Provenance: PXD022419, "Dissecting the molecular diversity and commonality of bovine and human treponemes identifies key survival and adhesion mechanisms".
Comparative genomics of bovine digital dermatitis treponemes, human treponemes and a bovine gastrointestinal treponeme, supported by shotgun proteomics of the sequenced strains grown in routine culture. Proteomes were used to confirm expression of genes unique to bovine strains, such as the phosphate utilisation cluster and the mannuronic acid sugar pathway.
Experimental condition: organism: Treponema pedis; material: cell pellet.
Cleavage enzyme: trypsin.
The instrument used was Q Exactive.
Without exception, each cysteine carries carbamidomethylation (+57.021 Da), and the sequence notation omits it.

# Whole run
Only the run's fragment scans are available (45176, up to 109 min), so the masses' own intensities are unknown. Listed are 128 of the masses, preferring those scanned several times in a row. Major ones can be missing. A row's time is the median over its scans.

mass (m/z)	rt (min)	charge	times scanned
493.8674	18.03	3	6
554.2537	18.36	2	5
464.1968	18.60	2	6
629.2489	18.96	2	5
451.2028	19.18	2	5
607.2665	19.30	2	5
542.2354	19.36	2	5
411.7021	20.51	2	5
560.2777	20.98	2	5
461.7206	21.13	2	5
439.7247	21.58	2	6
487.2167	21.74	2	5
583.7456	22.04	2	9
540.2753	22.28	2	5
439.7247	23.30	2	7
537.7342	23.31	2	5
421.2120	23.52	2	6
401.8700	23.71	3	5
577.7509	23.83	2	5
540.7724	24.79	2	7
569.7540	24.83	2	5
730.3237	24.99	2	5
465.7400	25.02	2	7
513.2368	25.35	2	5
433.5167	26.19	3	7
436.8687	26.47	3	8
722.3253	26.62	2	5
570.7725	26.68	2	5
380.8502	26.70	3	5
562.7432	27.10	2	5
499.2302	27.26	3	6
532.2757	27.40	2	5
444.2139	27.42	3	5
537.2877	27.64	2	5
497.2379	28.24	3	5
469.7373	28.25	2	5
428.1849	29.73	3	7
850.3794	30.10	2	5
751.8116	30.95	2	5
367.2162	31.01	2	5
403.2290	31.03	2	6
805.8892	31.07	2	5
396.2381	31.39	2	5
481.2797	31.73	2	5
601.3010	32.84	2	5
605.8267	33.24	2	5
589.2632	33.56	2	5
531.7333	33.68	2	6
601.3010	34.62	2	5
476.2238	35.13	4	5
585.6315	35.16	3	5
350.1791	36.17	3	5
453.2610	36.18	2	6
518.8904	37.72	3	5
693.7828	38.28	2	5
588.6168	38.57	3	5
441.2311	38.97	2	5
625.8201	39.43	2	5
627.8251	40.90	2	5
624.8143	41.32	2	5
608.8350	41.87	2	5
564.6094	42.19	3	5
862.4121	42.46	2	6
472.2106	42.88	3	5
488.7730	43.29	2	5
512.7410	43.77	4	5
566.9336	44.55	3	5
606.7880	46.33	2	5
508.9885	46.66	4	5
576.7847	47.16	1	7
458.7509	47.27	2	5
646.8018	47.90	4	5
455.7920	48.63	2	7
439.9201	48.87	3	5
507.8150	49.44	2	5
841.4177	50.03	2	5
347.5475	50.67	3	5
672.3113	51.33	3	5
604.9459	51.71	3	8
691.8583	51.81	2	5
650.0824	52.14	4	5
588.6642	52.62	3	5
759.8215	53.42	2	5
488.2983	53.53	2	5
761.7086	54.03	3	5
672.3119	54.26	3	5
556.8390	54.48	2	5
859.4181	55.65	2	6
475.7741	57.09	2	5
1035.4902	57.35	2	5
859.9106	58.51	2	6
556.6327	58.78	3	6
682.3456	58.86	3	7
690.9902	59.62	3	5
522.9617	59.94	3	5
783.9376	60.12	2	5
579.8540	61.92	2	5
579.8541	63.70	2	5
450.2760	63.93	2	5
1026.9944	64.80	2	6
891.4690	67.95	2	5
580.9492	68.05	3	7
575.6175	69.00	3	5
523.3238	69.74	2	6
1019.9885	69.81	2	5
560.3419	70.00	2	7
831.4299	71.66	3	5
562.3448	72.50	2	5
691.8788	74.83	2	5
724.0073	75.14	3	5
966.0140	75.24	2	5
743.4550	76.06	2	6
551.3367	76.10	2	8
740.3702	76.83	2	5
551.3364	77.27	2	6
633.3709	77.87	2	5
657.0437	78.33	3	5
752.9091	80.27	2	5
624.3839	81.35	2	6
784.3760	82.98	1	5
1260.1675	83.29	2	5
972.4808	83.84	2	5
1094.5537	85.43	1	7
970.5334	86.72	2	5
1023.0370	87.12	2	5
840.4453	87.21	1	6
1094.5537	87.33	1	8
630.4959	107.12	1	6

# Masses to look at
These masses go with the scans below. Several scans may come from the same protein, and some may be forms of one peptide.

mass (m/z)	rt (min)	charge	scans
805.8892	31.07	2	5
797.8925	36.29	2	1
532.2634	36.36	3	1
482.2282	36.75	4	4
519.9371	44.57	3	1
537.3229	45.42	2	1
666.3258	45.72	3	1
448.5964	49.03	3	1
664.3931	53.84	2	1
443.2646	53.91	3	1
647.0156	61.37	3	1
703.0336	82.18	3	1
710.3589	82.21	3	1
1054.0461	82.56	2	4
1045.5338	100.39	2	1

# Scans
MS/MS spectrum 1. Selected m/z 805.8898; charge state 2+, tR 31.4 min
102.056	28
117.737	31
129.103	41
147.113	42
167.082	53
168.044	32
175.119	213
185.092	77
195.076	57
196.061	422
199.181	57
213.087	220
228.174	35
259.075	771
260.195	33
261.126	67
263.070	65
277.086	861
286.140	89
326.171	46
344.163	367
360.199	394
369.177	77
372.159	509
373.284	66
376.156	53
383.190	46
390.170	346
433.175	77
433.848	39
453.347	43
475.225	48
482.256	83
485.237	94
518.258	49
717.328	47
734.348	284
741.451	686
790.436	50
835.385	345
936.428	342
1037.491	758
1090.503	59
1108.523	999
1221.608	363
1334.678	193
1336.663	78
Hits: {"EM(ox)IIATTTGTTDANR": "99%"}
From: Glycine reductase complex protein GrdD (grdD, S5ZS10, Treponema pedis)
Identified fragments:
- a1, 102.056
- y1, 175.119
- b2-CH4SO, 213.087
- b2-H2O, 259.075
- internal M(ox)I, 261.126
- b2, 277.086
- b3-CH4SO, 326.171
- y3, 360.199
- b3-H2O, 372.159
- b3, 390.170
- y4, 475.225
- b4-H2O, 485.237
- y7, 734.348
- y8, 835.385
- y9, 936.428
- y10, 1037.491
- y11-H2O, 1090.503
- y11, 1108.523
- y12, 1221.608
- y13, 1334.678

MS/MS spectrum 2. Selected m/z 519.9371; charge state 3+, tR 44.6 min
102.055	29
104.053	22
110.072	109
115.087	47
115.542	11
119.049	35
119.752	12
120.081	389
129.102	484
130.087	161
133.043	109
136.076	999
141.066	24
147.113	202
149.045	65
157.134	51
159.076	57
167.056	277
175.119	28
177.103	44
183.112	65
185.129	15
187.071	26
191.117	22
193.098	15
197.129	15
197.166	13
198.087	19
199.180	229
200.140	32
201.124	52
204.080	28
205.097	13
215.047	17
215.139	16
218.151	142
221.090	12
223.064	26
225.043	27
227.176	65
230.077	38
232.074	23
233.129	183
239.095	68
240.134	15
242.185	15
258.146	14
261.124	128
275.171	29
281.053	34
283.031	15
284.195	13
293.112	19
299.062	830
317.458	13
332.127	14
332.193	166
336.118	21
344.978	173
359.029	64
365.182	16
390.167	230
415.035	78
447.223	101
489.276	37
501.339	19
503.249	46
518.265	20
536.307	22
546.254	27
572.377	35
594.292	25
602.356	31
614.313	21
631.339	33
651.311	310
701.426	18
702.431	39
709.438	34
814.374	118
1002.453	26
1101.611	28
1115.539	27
Hits: {"LKPYEIYGFDGGAK": "99%"}
From: HutD-family protein (TPE_0665, S6A321, Treponema pedis)
Identified fragments:
- imm(E), 102.055
- imm(F), 120.081
- y1-H2O, 129.102
- y1-NH3, 130.087
- imm(Y), 136.076
- y1, 147.113
- y2-H2O, 200.140
- y2-NH3, 201.124
- y2, 218.151
- internal DGG, 230.077
- b2, 242.185
- y3-NH3, 258.146
- y3, 275.171
- y4, 332.193
- internal PYE, 390.167
- y5, 447.223
- internal PYEI, 503.249
- internal KPYE, 518.265
- y6, 594.292
- b5-NH3, 614.313
- b5, 631.339
- y7, 651.311
- y8, 814.374
Looks chimeric with: ILACGTSFHAGLIAK/3 at m/z 520.29, with b2 227.176, y5 501.339, y6 572.377, y7 709.438, y11 1101.611, b11 1115.539

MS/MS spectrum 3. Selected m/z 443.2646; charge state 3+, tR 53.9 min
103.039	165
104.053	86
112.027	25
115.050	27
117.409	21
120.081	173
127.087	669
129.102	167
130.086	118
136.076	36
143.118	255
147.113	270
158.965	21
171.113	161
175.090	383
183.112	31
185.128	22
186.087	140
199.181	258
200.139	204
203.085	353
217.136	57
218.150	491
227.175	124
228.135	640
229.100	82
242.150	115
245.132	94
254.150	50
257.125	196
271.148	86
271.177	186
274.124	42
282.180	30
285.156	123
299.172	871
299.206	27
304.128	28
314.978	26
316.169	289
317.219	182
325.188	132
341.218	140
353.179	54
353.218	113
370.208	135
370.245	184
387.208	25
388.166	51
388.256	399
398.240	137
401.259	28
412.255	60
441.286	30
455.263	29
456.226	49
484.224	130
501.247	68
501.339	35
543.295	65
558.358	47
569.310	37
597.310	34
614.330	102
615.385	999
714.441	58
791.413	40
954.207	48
Hits: {"AMLLNAVGGIAVAK": "99%"}
From: Glycine reductase complex protein GrdD (grdD, S5ZS10, Treponema pedis)
Identified fragments:
- imm(M), 104.053
- y1-H2O, 129.102
- y1-NH3, 130.086
- y1, 147.113
- a2, 175.090
- y2-H2O, 200.139
- b2, 203.085
- y2, 218.150
- internal AVG, 228.135
- internal GIA, 242.150
- internal NAV, 285.156
- internal LNA, 299.172
- y3-H2O, 299.206
- b3, 316.169
- y3, 317.219
- internal LLN, 341.218
- y4-H2O, 370.245
- y4, 388.256
- internal LNAV, 398.240
- internal LLNA, 412.255
- y5, 501.339
- b5, 543.295
- y6, 558.358
- b6-NH3, 597.310
- b6, 614.330
- y7, 615.385

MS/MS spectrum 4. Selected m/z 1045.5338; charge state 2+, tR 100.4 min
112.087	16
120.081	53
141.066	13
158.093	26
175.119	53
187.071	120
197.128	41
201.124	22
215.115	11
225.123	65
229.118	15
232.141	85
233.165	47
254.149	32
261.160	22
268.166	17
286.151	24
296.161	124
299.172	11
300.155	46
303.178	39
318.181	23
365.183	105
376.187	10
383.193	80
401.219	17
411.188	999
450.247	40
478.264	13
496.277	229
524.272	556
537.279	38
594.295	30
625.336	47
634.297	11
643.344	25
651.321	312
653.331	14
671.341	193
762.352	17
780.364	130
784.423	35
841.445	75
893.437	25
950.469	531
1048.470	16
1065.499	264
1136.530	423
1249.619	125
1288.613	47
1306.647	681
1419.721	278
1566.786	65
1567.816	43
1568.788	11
Hits: {"(pyro)-QIADLFLGLADGLEGGSFAGR": "99%"}
From: Glycine reductase complex protein GrdD (grdD, S5ZS10, Treponema pedis)
Identified fragments:
- imm(R-NH3), 112.087
- imm(F), 120.081
- y1-NH3, 158.093
- y1, 175.119
- internal AD, 187.071
- a2, 197.128
- internal DL-CO, 201.124
- y2-NH3, 215.115
- b2, 225.123
- internal DL, 229.118
- y2, 232.141
- internal LF-CO, 233.165
- internal LF, 261.160
- a3, 268.166
- y3-NH3, 286.151
- b3, 296.161
- internal IAD, 300.155
- y3, 303.178
- internal FLG, 318.181
- internal DLF, 376.187
- a4, 383.193
- b4, 411.188
- y4, 450.247
- a5, 496.277
- b5, 524.272
- y5, 537.279
- y6, 594.295
- y7-NH3, 634.297
- a6, 643.344
- y7, 651.321
- b6-H2O, 653.331
- b6, 671.341
- y8-H2O, 762.352
- y8, 780.364
- b7, 784.423
- b8, 841.445
- y10, 950.469
- y11-NH3, 1048.470
- y11, 1065.499
- y12, 1136.530
- y13, 1249.619
- y14, 1306.647
- y15, 1419.721
- y16, 1566.786

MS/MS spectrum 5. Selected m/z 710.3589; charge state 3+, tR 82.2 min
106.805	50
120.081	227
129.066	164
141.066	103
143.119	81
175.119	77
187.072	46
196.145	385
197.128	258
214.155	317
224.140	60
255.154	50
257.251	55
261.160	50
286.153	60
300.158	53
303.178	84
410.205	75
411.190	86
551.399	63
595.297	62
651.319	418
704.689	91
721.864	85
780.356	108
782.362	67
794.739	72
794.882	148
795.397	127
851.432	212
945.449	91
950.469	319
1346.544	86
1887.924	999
Hits: {"QIADLFLGLADGLEGGSFAGR + a sodium ion in place of a proton (+21.982 Da) (site open)": "40%"}
From: Glycine reductase complex protein GrdD (grdD, S5ZS10, Treponema pedis), if the peptide is right
Identified fragments:
- imm(F), 120.081
- internal AG, 129.066
- y1, 175.119
- internal AD, 187.072
- a2, 214.155
- b2-H2O, 224.140
- internal LF, 261.160
- y3-NH3, 286.153
- internal IAD, 300.158
- y3, 303.178
- b4-H2O, 410.205
- b4-NH3, 411.190
- y7, 651.319
- prec-NH3+++, 704.689
- y8, 780.356
- y16++, 794.882
- y17++, 851.432
- y10, 950.469
- y19, 1887.924

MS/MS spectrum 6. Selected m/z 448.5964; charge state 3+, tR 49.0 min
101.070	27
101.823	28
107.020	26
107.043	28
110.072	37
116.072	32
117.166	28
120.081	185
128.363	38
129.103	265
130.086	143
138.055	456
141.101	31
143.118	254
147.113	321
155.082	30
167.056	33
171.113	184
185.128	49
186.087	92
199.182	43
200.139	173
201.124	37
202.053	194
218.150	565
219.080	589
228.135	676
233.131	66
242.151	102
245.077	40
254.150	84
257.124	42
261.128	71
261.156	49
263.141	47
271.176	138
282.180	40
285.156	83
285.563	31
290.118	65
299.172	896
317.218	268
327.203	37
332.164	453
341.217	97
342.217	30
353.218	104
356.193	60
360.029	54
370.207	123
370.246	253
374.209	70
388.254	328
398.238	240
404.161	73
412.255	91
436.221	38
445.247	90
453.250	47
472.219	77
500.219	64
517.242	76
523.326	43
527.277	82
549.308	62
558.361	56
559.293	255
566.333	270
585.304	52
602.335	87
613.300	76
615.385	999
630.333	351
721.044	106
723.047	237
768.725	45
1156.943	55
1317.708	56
Relative to scan 3, the neutral mass is about 16.00 Da heavier. The peaks in common include that scan's y1, y2, y3, y4, y6 and y7. Moved by the same mass: scan 3's b2 to 219.080, b3 to 332.164, b5 to 559.293, b6 to 630.333.
Hits: {"AM(ox)LLNAVGGIAVAK": "99%"}
From: Glycine reductase complex protein GrdD (grdD, S5ZS10, Treponema pedis)
Identified fragments:
- y1-H2O, 129.103
- y1-NH3, 130.086
- y1, 147.113
- b2-CH4SO, 155.082
- y2-H2O, 200.139
- y2-NH3, 201.124
- y2, 218.150
- b2, 219.080
- internal AVG, 228.135
- internal GIA, 242.151
- internal NAV, 285.156
- internal LNA, 299.172
- y3, 317.218
- internal VGGI, 327.203
- b3, 332.164
- internal LLN, 341.217
- y4-H2O, 370.246
- internal M(ox)LL, 374.209
- y4, 388.254
- internal LNAV, 398.238
- internal LLNA, 412.255
- b4, 445.247
- y6, 558.361
- b5, 559.293
- b6-CH4SO, 566.333
- a6, 602.335
- b6-NH3, 613.300
- y7, 615.385
- b6, 630.333

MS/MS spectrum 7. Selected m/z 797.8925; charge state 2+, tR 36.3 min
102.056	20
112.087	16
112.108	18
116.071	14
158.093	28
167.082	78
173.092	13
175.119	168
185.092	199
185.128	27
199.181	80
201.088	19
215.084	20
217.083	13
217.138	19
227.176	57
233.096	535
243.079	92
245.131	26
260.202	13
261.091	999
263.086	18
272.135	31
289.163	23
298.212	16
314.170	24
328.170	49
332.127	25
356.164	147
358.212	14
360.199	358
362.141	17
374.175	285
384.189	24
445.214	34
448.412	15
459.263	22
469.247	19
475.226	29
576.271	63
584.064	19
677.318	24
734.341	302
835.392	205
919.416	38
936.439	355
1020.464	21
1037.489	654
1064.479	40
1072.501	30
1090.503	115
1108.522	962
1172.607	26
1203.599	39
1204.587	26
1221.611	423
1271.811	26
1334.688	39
Relative to scan 1, this peptide measures about 15.99 Da lighter. Recurring here: scan 1's y4, y7, y8, y9, y10, y11, y12 and y13. Moved by the same mass: that scan's b2 to 261.091, b3 to 374.175.
Hits: {"EMIIATTTGTTDANR": "99%"}
From: Glycine reductase complex protein GrdD (grdD, S5ZS10, Treponema pedis)
Identified fragments:
- a1, 102.056
- imm(R-NH3), 112.087
- y1-NH3, 158.093
- internal AT, 173.092
- y1, 175.119
- internal IA, 185.128
- internal II-CO, 199.181
- internal TD, 217.083
- internal MI-CO, 217.138
- internal II, 227.176
- a2, 233.096
- b2-H2O, 243.079
- internal MI, 245.131
- b2, 261.091
- y2-NH3, 272.135
- y2, 289.163
- internal IIA, 298.212
- b3-H2O, 356.164
- y3, 360.199
- b3, 374.175
- b4-H2O, 469.247
- y4, 475.226
- y5, 576.271
- y6, 677.318
- y7, 734.341
- y8, 835.392
- y9-NH3, 919.416
- y9, 936.439
- y10-NH3, 1020.464
- y10, 1037.489
- y11-H2O, 1090.503
- y11, 1108.522
- y12-H2O, 1203.599
- y12-NH3, 1204.587
- y12, 1221.611
- y13, 1334.688

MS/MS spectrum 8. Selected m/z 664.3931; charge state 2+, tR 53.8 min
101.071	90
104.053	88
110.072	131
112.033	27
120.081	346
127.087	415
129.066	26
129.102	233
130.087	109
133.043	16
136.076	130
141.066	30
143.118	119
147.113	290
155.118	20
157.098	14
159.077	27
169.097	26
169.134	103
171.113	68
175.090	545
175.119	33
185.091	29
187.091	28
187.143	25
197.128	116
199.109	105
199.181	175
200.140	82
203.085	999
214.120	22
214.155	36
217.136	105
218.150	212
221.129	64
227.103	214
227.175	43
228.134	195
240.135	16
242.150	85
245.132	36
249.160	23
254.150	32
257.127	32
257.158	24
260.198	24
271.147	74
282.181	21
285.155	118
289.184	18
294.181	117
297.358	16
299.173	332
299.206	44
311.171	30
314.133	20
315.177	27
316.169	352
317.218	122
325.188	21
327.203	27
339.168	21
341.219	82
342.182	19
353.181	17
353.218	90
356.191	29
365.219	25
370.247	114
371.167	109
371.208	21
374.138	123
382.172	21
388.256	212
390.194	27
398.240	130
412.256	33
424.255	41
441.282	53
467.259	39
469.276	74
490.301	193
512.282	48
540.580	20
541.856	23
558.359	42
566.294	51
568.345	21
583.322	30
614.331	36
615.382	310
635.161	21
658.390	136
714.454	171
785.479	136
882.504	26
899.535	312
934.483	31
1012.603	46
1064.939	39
The same neutral mass as scan 3, at another charge and at about the same time. Shared peaks include scan 3's b3, b6, y1, y2, y3, y4, y6 and y7.
Hits: {"AMLLNAVGGIAVAK": "99%"}
From: Glycine reductase complex protein GrdD (grdD, S5ZS10, Treponema pedis)
Identified fragments:
- imm(M), 104.053
- y1-H2O, 129.102
- y1-NH3, 130.087
- internal AV-CO, 143.118
- y1, 147.113
- internal VG, 157.098
- internal AV, 171.113
- a2, 175.090
- internal LL-CO, 199.181
- y2-H2O, 200.140
- b2, 203.085
- internal VGG, 214.120
- internal ML-CO, 217.136
- y2, 218.150
- internal LL, 227.175
- internal LN, 228.134
- internal GIA, 242.150
- internal ML, 245.132
- internal NAV, 285.155
- internal LNA, 299.173
- y3-H2O, 299.206
- b3, 316.169
- y3, 317.218
- internal VGGI, 327.203
- internal LLN, 341.219
- y4-H2O, 370.247
- y4, 388.256
- internal LNAV, 398.240
- internal LLNA, 412.256
- y6, 558.359
- b6, 614.331
- y7, 615.382
- y8, 714.454
- y9, 785.479
- y10-NH3, 882.504
- y10, 899.535
- y11, 1012.603

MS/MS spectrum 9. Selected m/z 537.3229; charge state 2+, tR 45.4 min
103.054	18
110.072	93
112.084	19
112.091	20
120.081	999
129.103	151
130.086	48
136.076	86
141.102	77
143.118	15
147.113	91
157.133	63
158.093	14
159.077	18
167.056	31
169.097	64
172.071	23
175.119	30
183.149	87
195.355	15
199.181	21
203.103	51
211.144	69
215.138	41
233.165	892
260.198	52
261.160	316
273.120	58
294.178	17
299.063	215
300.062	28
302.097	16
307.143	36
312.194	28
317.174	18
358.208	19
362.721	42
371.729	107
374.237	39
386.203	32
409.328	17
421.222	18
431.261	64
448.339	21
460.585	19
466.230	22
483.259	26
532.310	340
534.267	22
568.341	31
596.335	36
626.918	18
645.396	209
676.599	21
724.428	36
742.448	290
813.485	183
Hits: {"FIAPLTGNLK": "99%"}
From: HutD-family protein (TPE_0665, S6A321, Treponema pedis)
Identified fragments:
- imm(F), 120.081
- y1-H2O, 129.103
- y1-NH3, 130.086
- internal AP-CO, 141.102
- y1, 147.113
- internal TG, 159.077
- internal AP, 169.097
- internal GN, 172.071
- internal PL-CO, 183.149
- internal PL, 211.144
- internal LT, 215.138
- a2, 233.165
- y2, 260.198
- b2, 261.160
- internal TGN, 273.120
- internal PLT, 312.194
- y7-H2O++, 362.721
- y7++, 371.729
- y3, 374.237
- internal LTGN, 386.203
- y4, 431.261
- internal PLTGN, 483.259
- y5, 532.310
- y6, 645.396
- y7, 742.448
- y8, 813.485

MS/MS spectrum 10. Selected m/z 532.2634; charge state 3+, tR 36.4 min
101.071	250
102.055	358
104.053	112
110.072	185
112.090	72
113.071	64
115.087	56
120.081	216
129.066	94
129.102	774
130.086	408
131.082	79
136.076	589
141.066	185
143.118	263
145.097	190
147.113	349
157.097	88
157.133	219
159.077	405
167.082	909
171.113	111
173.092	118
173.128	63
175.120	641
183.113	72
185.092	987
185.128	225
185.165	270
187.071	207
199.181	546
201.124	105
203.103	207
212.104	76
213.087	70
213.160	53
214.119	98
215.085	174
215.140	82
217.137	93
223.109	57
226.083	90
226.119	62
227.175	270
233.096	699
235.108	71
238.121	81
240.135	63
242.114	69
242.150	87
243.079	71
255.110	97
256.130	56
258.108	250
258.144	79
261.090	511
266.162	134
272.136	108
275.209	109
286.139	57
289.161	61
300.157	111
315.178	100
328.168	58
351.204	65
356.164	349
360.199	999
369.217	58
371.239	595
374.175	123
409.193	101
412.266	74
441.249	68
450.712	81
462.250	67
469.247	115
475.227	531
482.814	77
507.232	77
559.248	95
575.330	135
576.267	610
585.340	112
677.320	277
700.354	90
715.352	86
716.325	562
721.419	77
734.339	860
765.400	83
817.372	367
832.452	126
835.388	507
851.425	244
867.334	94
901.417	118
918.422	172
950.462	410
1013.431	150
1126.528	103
Same neutral mass as scan 7, at another charge and at about the same time. Shared peaks include that scan's y1, y2, y3, y4, y5, y6, y7 and y8.
Hits: {"EMIIATTTGTTDANR": "99%"}
From: Glycine reductase complex protein GrdD (grdD, S5ZS10, Treponema pedis)
Identified fragments:
- a1, 102.055
- imm(M), 104.053
- y1, 175.120
- a2, 233.096
- y4++, 238.121
- b2-H2O, 243.079
- b2, 261.090
- y2-NH3, 272.136
- y2, 289.161
- b3-H2O, 356.164
- y3, 360.199
- b3, 374.175
- y8-H2O++, 409.193
- b4-H2O, 469.247
- y4, 475.227
- y5-NH3, 559.248
- y5, 576.267
- y6, 677.320
- y7-H2O, 716.325
- y7, 734.339
- y8-H2O, 817.372
- y8, 835.388
- y9-H2O, 918.422

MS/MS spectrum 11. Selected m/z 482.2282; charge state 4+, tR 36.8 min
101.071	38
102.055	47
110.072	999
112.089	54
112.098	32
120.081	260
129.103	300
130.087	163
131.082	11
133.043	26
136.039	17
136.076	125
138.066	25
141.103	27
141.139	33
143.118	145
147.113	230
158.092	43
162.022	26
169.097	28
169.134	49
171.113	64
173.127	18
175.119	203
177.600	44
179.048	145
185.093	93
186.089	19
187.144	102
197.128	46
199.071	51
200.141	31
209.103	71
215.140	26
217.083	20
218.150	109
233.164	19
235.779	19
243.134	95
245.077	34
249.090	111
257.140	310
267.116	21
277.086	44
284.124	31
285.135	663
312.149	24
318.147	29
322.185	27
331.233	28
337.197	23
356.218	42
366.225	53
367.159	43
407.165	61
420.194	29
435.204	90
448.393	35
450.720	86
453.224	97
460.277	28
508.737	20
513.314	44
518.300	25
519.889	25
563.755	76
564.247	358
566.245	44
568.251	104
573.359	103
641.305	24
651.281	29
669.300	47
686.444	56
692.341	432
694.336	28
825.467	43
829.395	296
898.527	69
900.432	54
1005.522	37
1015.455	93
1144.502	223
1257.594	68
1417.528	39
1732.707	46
Hits: {"HFPADTLEDAHKEMER": "99%"}
From: Glycine reductase complex protein GrdD (grdD, S5ZS10, Treponema pedis)
Identified fragments:
- imm(E), 102.055
- imm(H), 110.072
- imm(F), 120.081
- internal PA-CO, 141.103
- y1-NH3, 158.092
- internal PA, 169.097
- y1, 175.119
- internal TL-CO, 187.144
- internal TL-H2O, 197.128
- internal DT-H2O, 199.071
- y3-H2O++, 209.103
- internal TL, 215.140
- internal DT, 217.083
- internal LE, 243.134
- internal ED, 245.077
- a2, 257.140
- internal PAD, 284.124
- b2, 285.135
- internal AHK, 337.197
- y3, 435.204
- y7++, 450.720
- b4, 453.224
- y9-H2O++, 563.755
- y4, 564.247
- b5, 568.251
- a6, 641.305
- b6-H2O, 651.281
- b6, 669.300
- y5, 692.341
- y6, 829.395
- y7, 900.432
- y8, 1015.455
- y9, 1144.502
- y10, 1257.594
Looks chimeric with: M(ox)EIIELAK/2 at m/z 481.77, with y1 147.113, y2 218.150, b2 277.086, y3 331.233, y4 460.277, y5 573.359, y6 686.444

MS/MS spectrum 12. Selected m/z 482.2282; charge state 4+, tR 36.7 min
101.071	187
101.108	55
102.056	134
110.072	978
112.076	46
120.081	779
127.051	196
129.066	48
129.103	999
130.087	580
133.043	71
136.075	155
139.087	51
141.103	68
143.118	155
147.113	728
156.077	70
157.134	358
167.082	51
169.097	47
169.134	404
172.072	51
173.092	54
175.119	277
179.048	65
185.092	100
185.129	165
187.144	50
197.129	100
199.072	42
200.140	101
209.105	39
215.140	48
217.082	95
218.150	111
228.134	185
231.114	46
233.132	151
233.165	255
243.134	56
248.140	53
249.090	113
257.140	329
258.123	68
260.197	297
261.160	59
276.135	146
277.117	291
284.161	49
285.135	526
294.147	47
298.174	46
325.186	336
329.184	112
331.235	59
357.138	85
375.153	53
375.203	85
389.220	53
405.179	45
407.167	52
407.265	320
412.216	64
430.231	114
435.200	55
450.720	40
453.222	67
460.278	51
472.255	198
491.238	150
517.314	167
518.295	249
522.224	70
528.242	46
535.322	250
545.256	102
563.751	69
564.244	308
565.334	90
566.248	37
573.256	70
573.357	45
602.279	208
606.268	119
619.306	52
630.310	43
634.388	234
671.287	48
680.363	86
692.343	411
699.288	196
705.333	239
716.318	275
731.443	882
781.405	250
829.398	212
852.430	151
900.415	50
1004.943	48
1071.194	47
The same precursor as scan 11 and at about the same time. The peaks in common include scan 11's b2, b4, y1, y3, y4, y5, y6 and y7++.
Hits: {"HFPADTLEDAHKEMER": "99%"}
From: Glycine reductase complex protein GrdD (grdD, S5ZS10, Treponema pedis)
Identified fragments:
- imm(K), 101.108
- imm(E), 102.056
- imm(H), 110.072
- imm(F), 120.081
- y1, 175.119
- a2, 257.140
- b2, 285.135
- y3, 435.200
- y7++, 450.720
- b4, 453.222
- y9-H2O++, 563.751
- y4, 564.244
- y5, 692.343
- y6, 829.398

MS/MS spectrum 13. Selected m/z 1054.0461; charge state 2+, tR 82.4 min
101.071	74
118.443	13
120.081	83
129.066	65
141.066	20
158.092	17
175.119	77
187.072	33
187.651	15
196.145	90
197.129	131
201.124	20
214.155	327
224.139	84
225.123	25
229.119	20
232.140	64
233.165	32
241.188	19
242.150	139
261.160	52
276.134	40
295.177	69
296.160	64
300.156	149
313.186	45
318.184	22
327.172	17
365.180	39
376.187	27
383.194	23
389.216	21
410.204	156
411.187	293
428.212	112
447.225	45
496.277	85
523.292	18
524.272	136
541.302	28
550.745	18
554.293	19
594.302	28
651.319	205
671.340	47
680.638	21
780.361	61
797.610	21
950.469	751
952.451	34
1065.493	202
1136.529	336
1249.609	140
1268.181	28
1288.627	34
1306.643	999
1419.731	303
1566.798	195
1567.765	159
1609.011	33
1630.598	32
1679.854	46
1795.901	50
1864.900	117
Compared with scan 4, this peptide measures about 17.02 Da heavier. Recurring here: that scan's y8, y10, y11, y12, y13, y14, y15 and y16. Moved by the same mass: scan 4's b2 to 242.150, b3 to 313.186, b4 to 428.212, b5 to 541.302.
Hits: {"QIADLFLGLADGLEGGSFAGR": "99%"}
From: Glycine reductase complex protein GrdD (grdD, S5ZS10, Treponema pedis)
Identified fragments:
- a1, 101.071
- imm(F), 120.081
- internal AG, 129.066
- y1-NH3, 158.092
- y1, 175.119
- internal AD, 187.072
- internal DL-CO, 201.124
- a2, 214.155
- b2-H2O, 224.139
- b2-NH3, 225.123
- internal DL, 229.119
- y2, 232.140
- internal LF-CO, 233.165
- b2, 242.150
- internal LF, 261.160
- internal FAG, 276.134
- b3-H2O, 295.177
- b3-NH3, 296.160
- internal IAD, 300.156
- b3, 313.186
- internal FLG, 318.184
- internal DLF, 376.187
- b4-H2O, 410.204
- b4-NH3, 411.187
- b4, 428.212
- internal ADLF, 447.225
- b5-H2O, 523.292
- b5-NH3, 524.272
- b5, 541.302
- y6, 594.302
- y7, 651.319
- b6-NH3, 671.340
- y8, 780.361
- y10, 950.469
- y11, 1065.493
- y12, 1136.529
- y13, 1249.609
- y14-H2O, 1288.627
- y14, 1306.643
- y15, 1419.731
- y16, 1566.798
- y17, 1679.854

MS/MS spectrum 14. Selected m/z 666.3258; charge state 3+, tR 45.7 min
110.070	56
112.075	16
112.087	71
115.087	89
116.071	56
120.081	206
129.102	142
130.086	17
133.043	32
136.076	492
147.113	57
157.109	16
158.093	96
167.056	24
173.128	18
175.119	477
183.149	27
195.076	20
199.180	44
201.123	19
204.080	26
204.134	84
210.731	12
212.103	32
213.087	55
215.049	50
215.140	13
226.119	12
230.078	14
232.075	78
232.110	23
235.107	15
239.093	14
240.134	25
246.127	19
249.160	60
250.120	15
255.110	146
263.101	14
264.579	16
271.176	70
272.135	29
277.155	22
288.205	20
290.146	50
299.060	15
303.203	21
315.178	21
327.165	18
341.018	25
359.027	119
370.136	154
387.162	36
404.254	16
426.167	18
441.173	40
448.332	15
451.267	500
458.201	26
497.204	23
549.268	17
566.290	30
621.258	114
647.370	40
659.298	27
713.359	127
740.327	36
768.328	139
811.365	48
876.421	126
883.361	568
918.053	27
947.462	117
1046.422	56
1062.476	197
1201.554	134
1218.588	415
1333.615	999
Hits: {"ACVTM(ox)HYNFPLGVSTVGK": "90%"}
From: Glycine reductase complex protein GrdD (grdD, S5ZS10, Treponema pedis)
Identified fragments:
- imm(H), 110.070
- imm(F), 120.081
- y1-H2O, 129.102
- y1-NH3, 130.086
- imm(C(cam)), 133.043
- imm(Y), 136.076
- y1, 147.113
- a2, 204.080
- y2, 204.134
- b2, 232.075
- y3, 303.203
- y4, 404.254
- b8++, 497.204
- y7, 647.370
Looks chimeric with: DRDAYFDYLR/2 at m/z 667.31, with y1 175.119, b2 272.135, y2 288.205, b3 387.162, y3 451.267, b4 458.201, y4 566.290, y5 713.359, b6 768.328, y6 876.421, b7 883.361, y7 947.462, b8 1046.422, y9 1218.588

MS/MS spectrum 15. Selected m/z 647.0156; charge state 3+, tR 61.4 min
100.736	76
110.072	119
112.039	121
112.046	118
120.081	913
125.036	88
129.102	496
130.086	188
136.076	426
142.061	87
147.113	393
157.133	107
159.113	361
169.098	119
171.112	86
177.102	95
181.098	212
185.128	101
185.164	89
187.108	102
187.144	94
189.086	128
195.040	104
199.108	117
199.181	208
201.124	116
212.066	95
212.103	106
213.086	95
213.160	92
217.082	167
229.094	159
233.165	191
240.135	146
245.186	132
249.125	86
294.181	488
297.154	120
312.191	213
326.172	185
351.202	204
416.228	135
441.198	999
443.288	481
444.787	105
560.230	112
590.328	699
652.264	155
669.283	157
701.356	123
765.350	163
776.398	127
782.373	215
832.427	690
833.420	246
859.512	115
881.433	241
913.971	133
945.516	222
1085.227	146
Hits: {"NNPDLDIVLIGGQPAAGFK": "99%"}
From: Glycine reductase complex protein GrdD (grdD, S5ZS10, Treponema pedis)
Identified fragments:
- imm(F), 120.081
- y1-H2O, 129.102
- y1-NH3, 130.086
- y1, 147.113
- b2-NH3, 212.066
- b2, 229.094
- internal PAA, 240.135
- y2, 294.181
- internal QPA, 297.154
- internal PDL, 326.172
- y3, 351.202
- internal PDLD, 441.198
- y6, 590.328
- b6-NH3, 652.264
- b6, 669.283
- y7-NH3, 701.356
- b7-NH3, 765.350
- b7, 782.373
- y9, 832.427
- b8, 881.433
- y10, 945.516

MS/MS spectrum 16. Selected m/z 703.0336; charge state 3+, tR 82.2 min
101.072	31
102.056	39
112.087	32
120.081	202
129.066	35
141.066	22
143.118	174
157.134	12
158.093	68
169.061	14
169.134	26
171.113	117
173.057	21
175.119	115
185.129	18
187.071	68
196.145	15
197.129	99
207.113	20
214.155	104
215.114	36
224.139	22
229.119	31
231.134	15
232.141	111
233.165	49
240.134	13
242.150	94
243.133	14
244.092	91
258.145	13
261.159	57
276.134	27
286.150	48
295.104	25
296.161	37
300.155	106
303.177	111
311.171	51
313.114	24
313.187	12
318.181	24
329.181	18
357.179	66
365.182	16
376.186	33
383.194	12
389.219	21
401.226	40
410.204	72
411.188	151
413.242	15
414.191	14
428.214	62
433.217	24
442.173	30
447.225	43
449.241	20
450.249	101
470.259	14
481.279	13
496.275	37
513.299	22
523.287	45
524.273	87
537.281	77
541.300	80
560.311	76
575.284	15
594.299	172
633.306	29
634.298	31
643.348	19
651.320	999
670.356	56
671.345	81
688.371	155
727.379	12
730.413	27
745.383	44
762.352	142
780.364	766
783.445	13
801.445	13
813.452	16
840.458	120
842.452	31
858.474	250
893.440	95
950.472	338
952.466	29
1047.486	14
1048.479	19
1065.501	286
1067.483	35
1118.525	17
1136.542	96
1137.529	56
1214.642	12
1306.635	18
The same neutral mass as scan 13, at another charge and at about the same time. Shared peaks include scan 13's y2, y6, y7, y8, y10, y11, y12 and y14.
Hits: {"QIADLFLGLADGLEGGSFAGR": "99%"}
From: Glycine reductase complex protein GrdD (grdD, S5ZS10, Treponema pedis)
Identified fragments:
- a1, 101.072
- imm(E), 102.056
- imm(R-NH3), 112.087
- imm(F), 120.081
- internal AG, 129.066
- internal LG-CO, 143.118
- internal IA-CO, 157.134
- y1-NH3, 158.093
- internal LG, 171.113
- internal DG, 173.057
- y1, 175.119
- internal IA, 185.129
- internal AD, 187.071
- a2, 214.155
- y2-NH3, 215.114
- b2-H2O, 224.139
- internal DL, 229.119
- y2, 232.141
- internal LF-CO, 233.165
- b2, 242.150
- internal LE, 243.133
- internal ADG, 244.092
- internal LF, 261.159
- internal FAG, 276.134
- y3-NH3, 286.150
- b3-NH3, 296.161
- internal IAD, 300.155
- y3, 303.177
- b3, 313.187
- internal FLG, 318.181
- internal GLAD, 357.179
- internal DLF, 376.186
- b4-H2O, 410.204
- b4-NH3, 411.188
- internal IADL, 413.242
- b4, 428.214
- y4-NH3, 433.217
- y9++, 447.225
- y4, 450.249
- b5-H2O, 523.287
- b5-NH3, 524.273
- y5, 537.281
- b5, 541.300
- y6, 594.299
- y7-H2O, 633.306
- y7-NH3, 634.298
- y7, 651.320
- b6-H2O, 670.356
- b6-NH3, 671.345
- b6, 688.371
- y8-H2O, 762.352
- y8, 780.364
- b7-H2O, 783.445
- b7, 801.445
- b8-H2O, 840.458
- b8, 858.474
- y9, 893.440
- y10, 950.472
- y11-H2O, 1047.486
- y11-NH3, 1048.479
- y11, 1065.501
- y12-H2O, 1118.525
- y12, 1136.542
- b12, 1214.642
- y14, 1306.635

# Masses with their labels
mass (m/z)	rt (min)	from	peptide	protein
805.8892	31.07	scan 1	EM(ox)IIATTTGTTDANR	grdD
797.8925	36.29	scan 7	EMIIATTTGTTDANR	grdD
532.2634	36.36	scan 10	EMIIATTTGTTDANR	grdD
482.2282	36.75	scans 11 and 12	HFPADTLEDAHKEMER	grdD
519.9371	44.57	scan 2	LKPYEIYGFDGGAK	HutD-family protein (S6A321)
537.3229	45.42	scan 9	FIAPLTGNLK	HutD-family protein (S6A321)
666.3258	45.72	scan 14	ACVTM(ox)HYNFPLGVSTVGK	grdD
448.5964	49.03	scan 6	AM(ox)LLNAVGGIAVAK	grdD
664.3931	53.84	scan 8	AMLLNAVGGIAVAK	grdD
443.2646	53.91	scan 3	AMLLNAVGGIAVAK	grdD
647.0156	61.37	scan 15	NNPDLDIVLIGGQPAAGFK	grdD
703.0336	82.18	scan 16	QIADLFLGLADGLEGGSFAGR	grdD
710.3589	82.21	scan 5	QIADLFLGLADGLEGGSFAGR with a sodium ion in place of a proton (+21.982 Da); the site is not settled (only a guess)	grdD, if the peptide is right
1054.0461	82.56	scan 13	QIADLFLGLADGLEGGSFAGR	grdD
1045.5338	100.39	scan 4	(pyro)-QIADLFLGLADGLEGGSFAGR	grdD

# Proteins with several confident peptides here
- Scans 1, 3, 4, 6, 7, 8, 10, 11, 12, 13, 14, 15 and 16: 6 peptides of Glycine reductase complex protein GrdD (grdD, S5ZS10, Treponema pedis). These scans cover residues 6-26, 53-87, 96-113, 122-136 and 139-152 of its 384 residues. Scan 5 may belong here too.
- Scans 2 and 9: 2 peptides of HutD-family protein (TPE_0665, S6A321, Treponema pedis). These scans cover residues 63-72 and 83-96 of its 205 residues.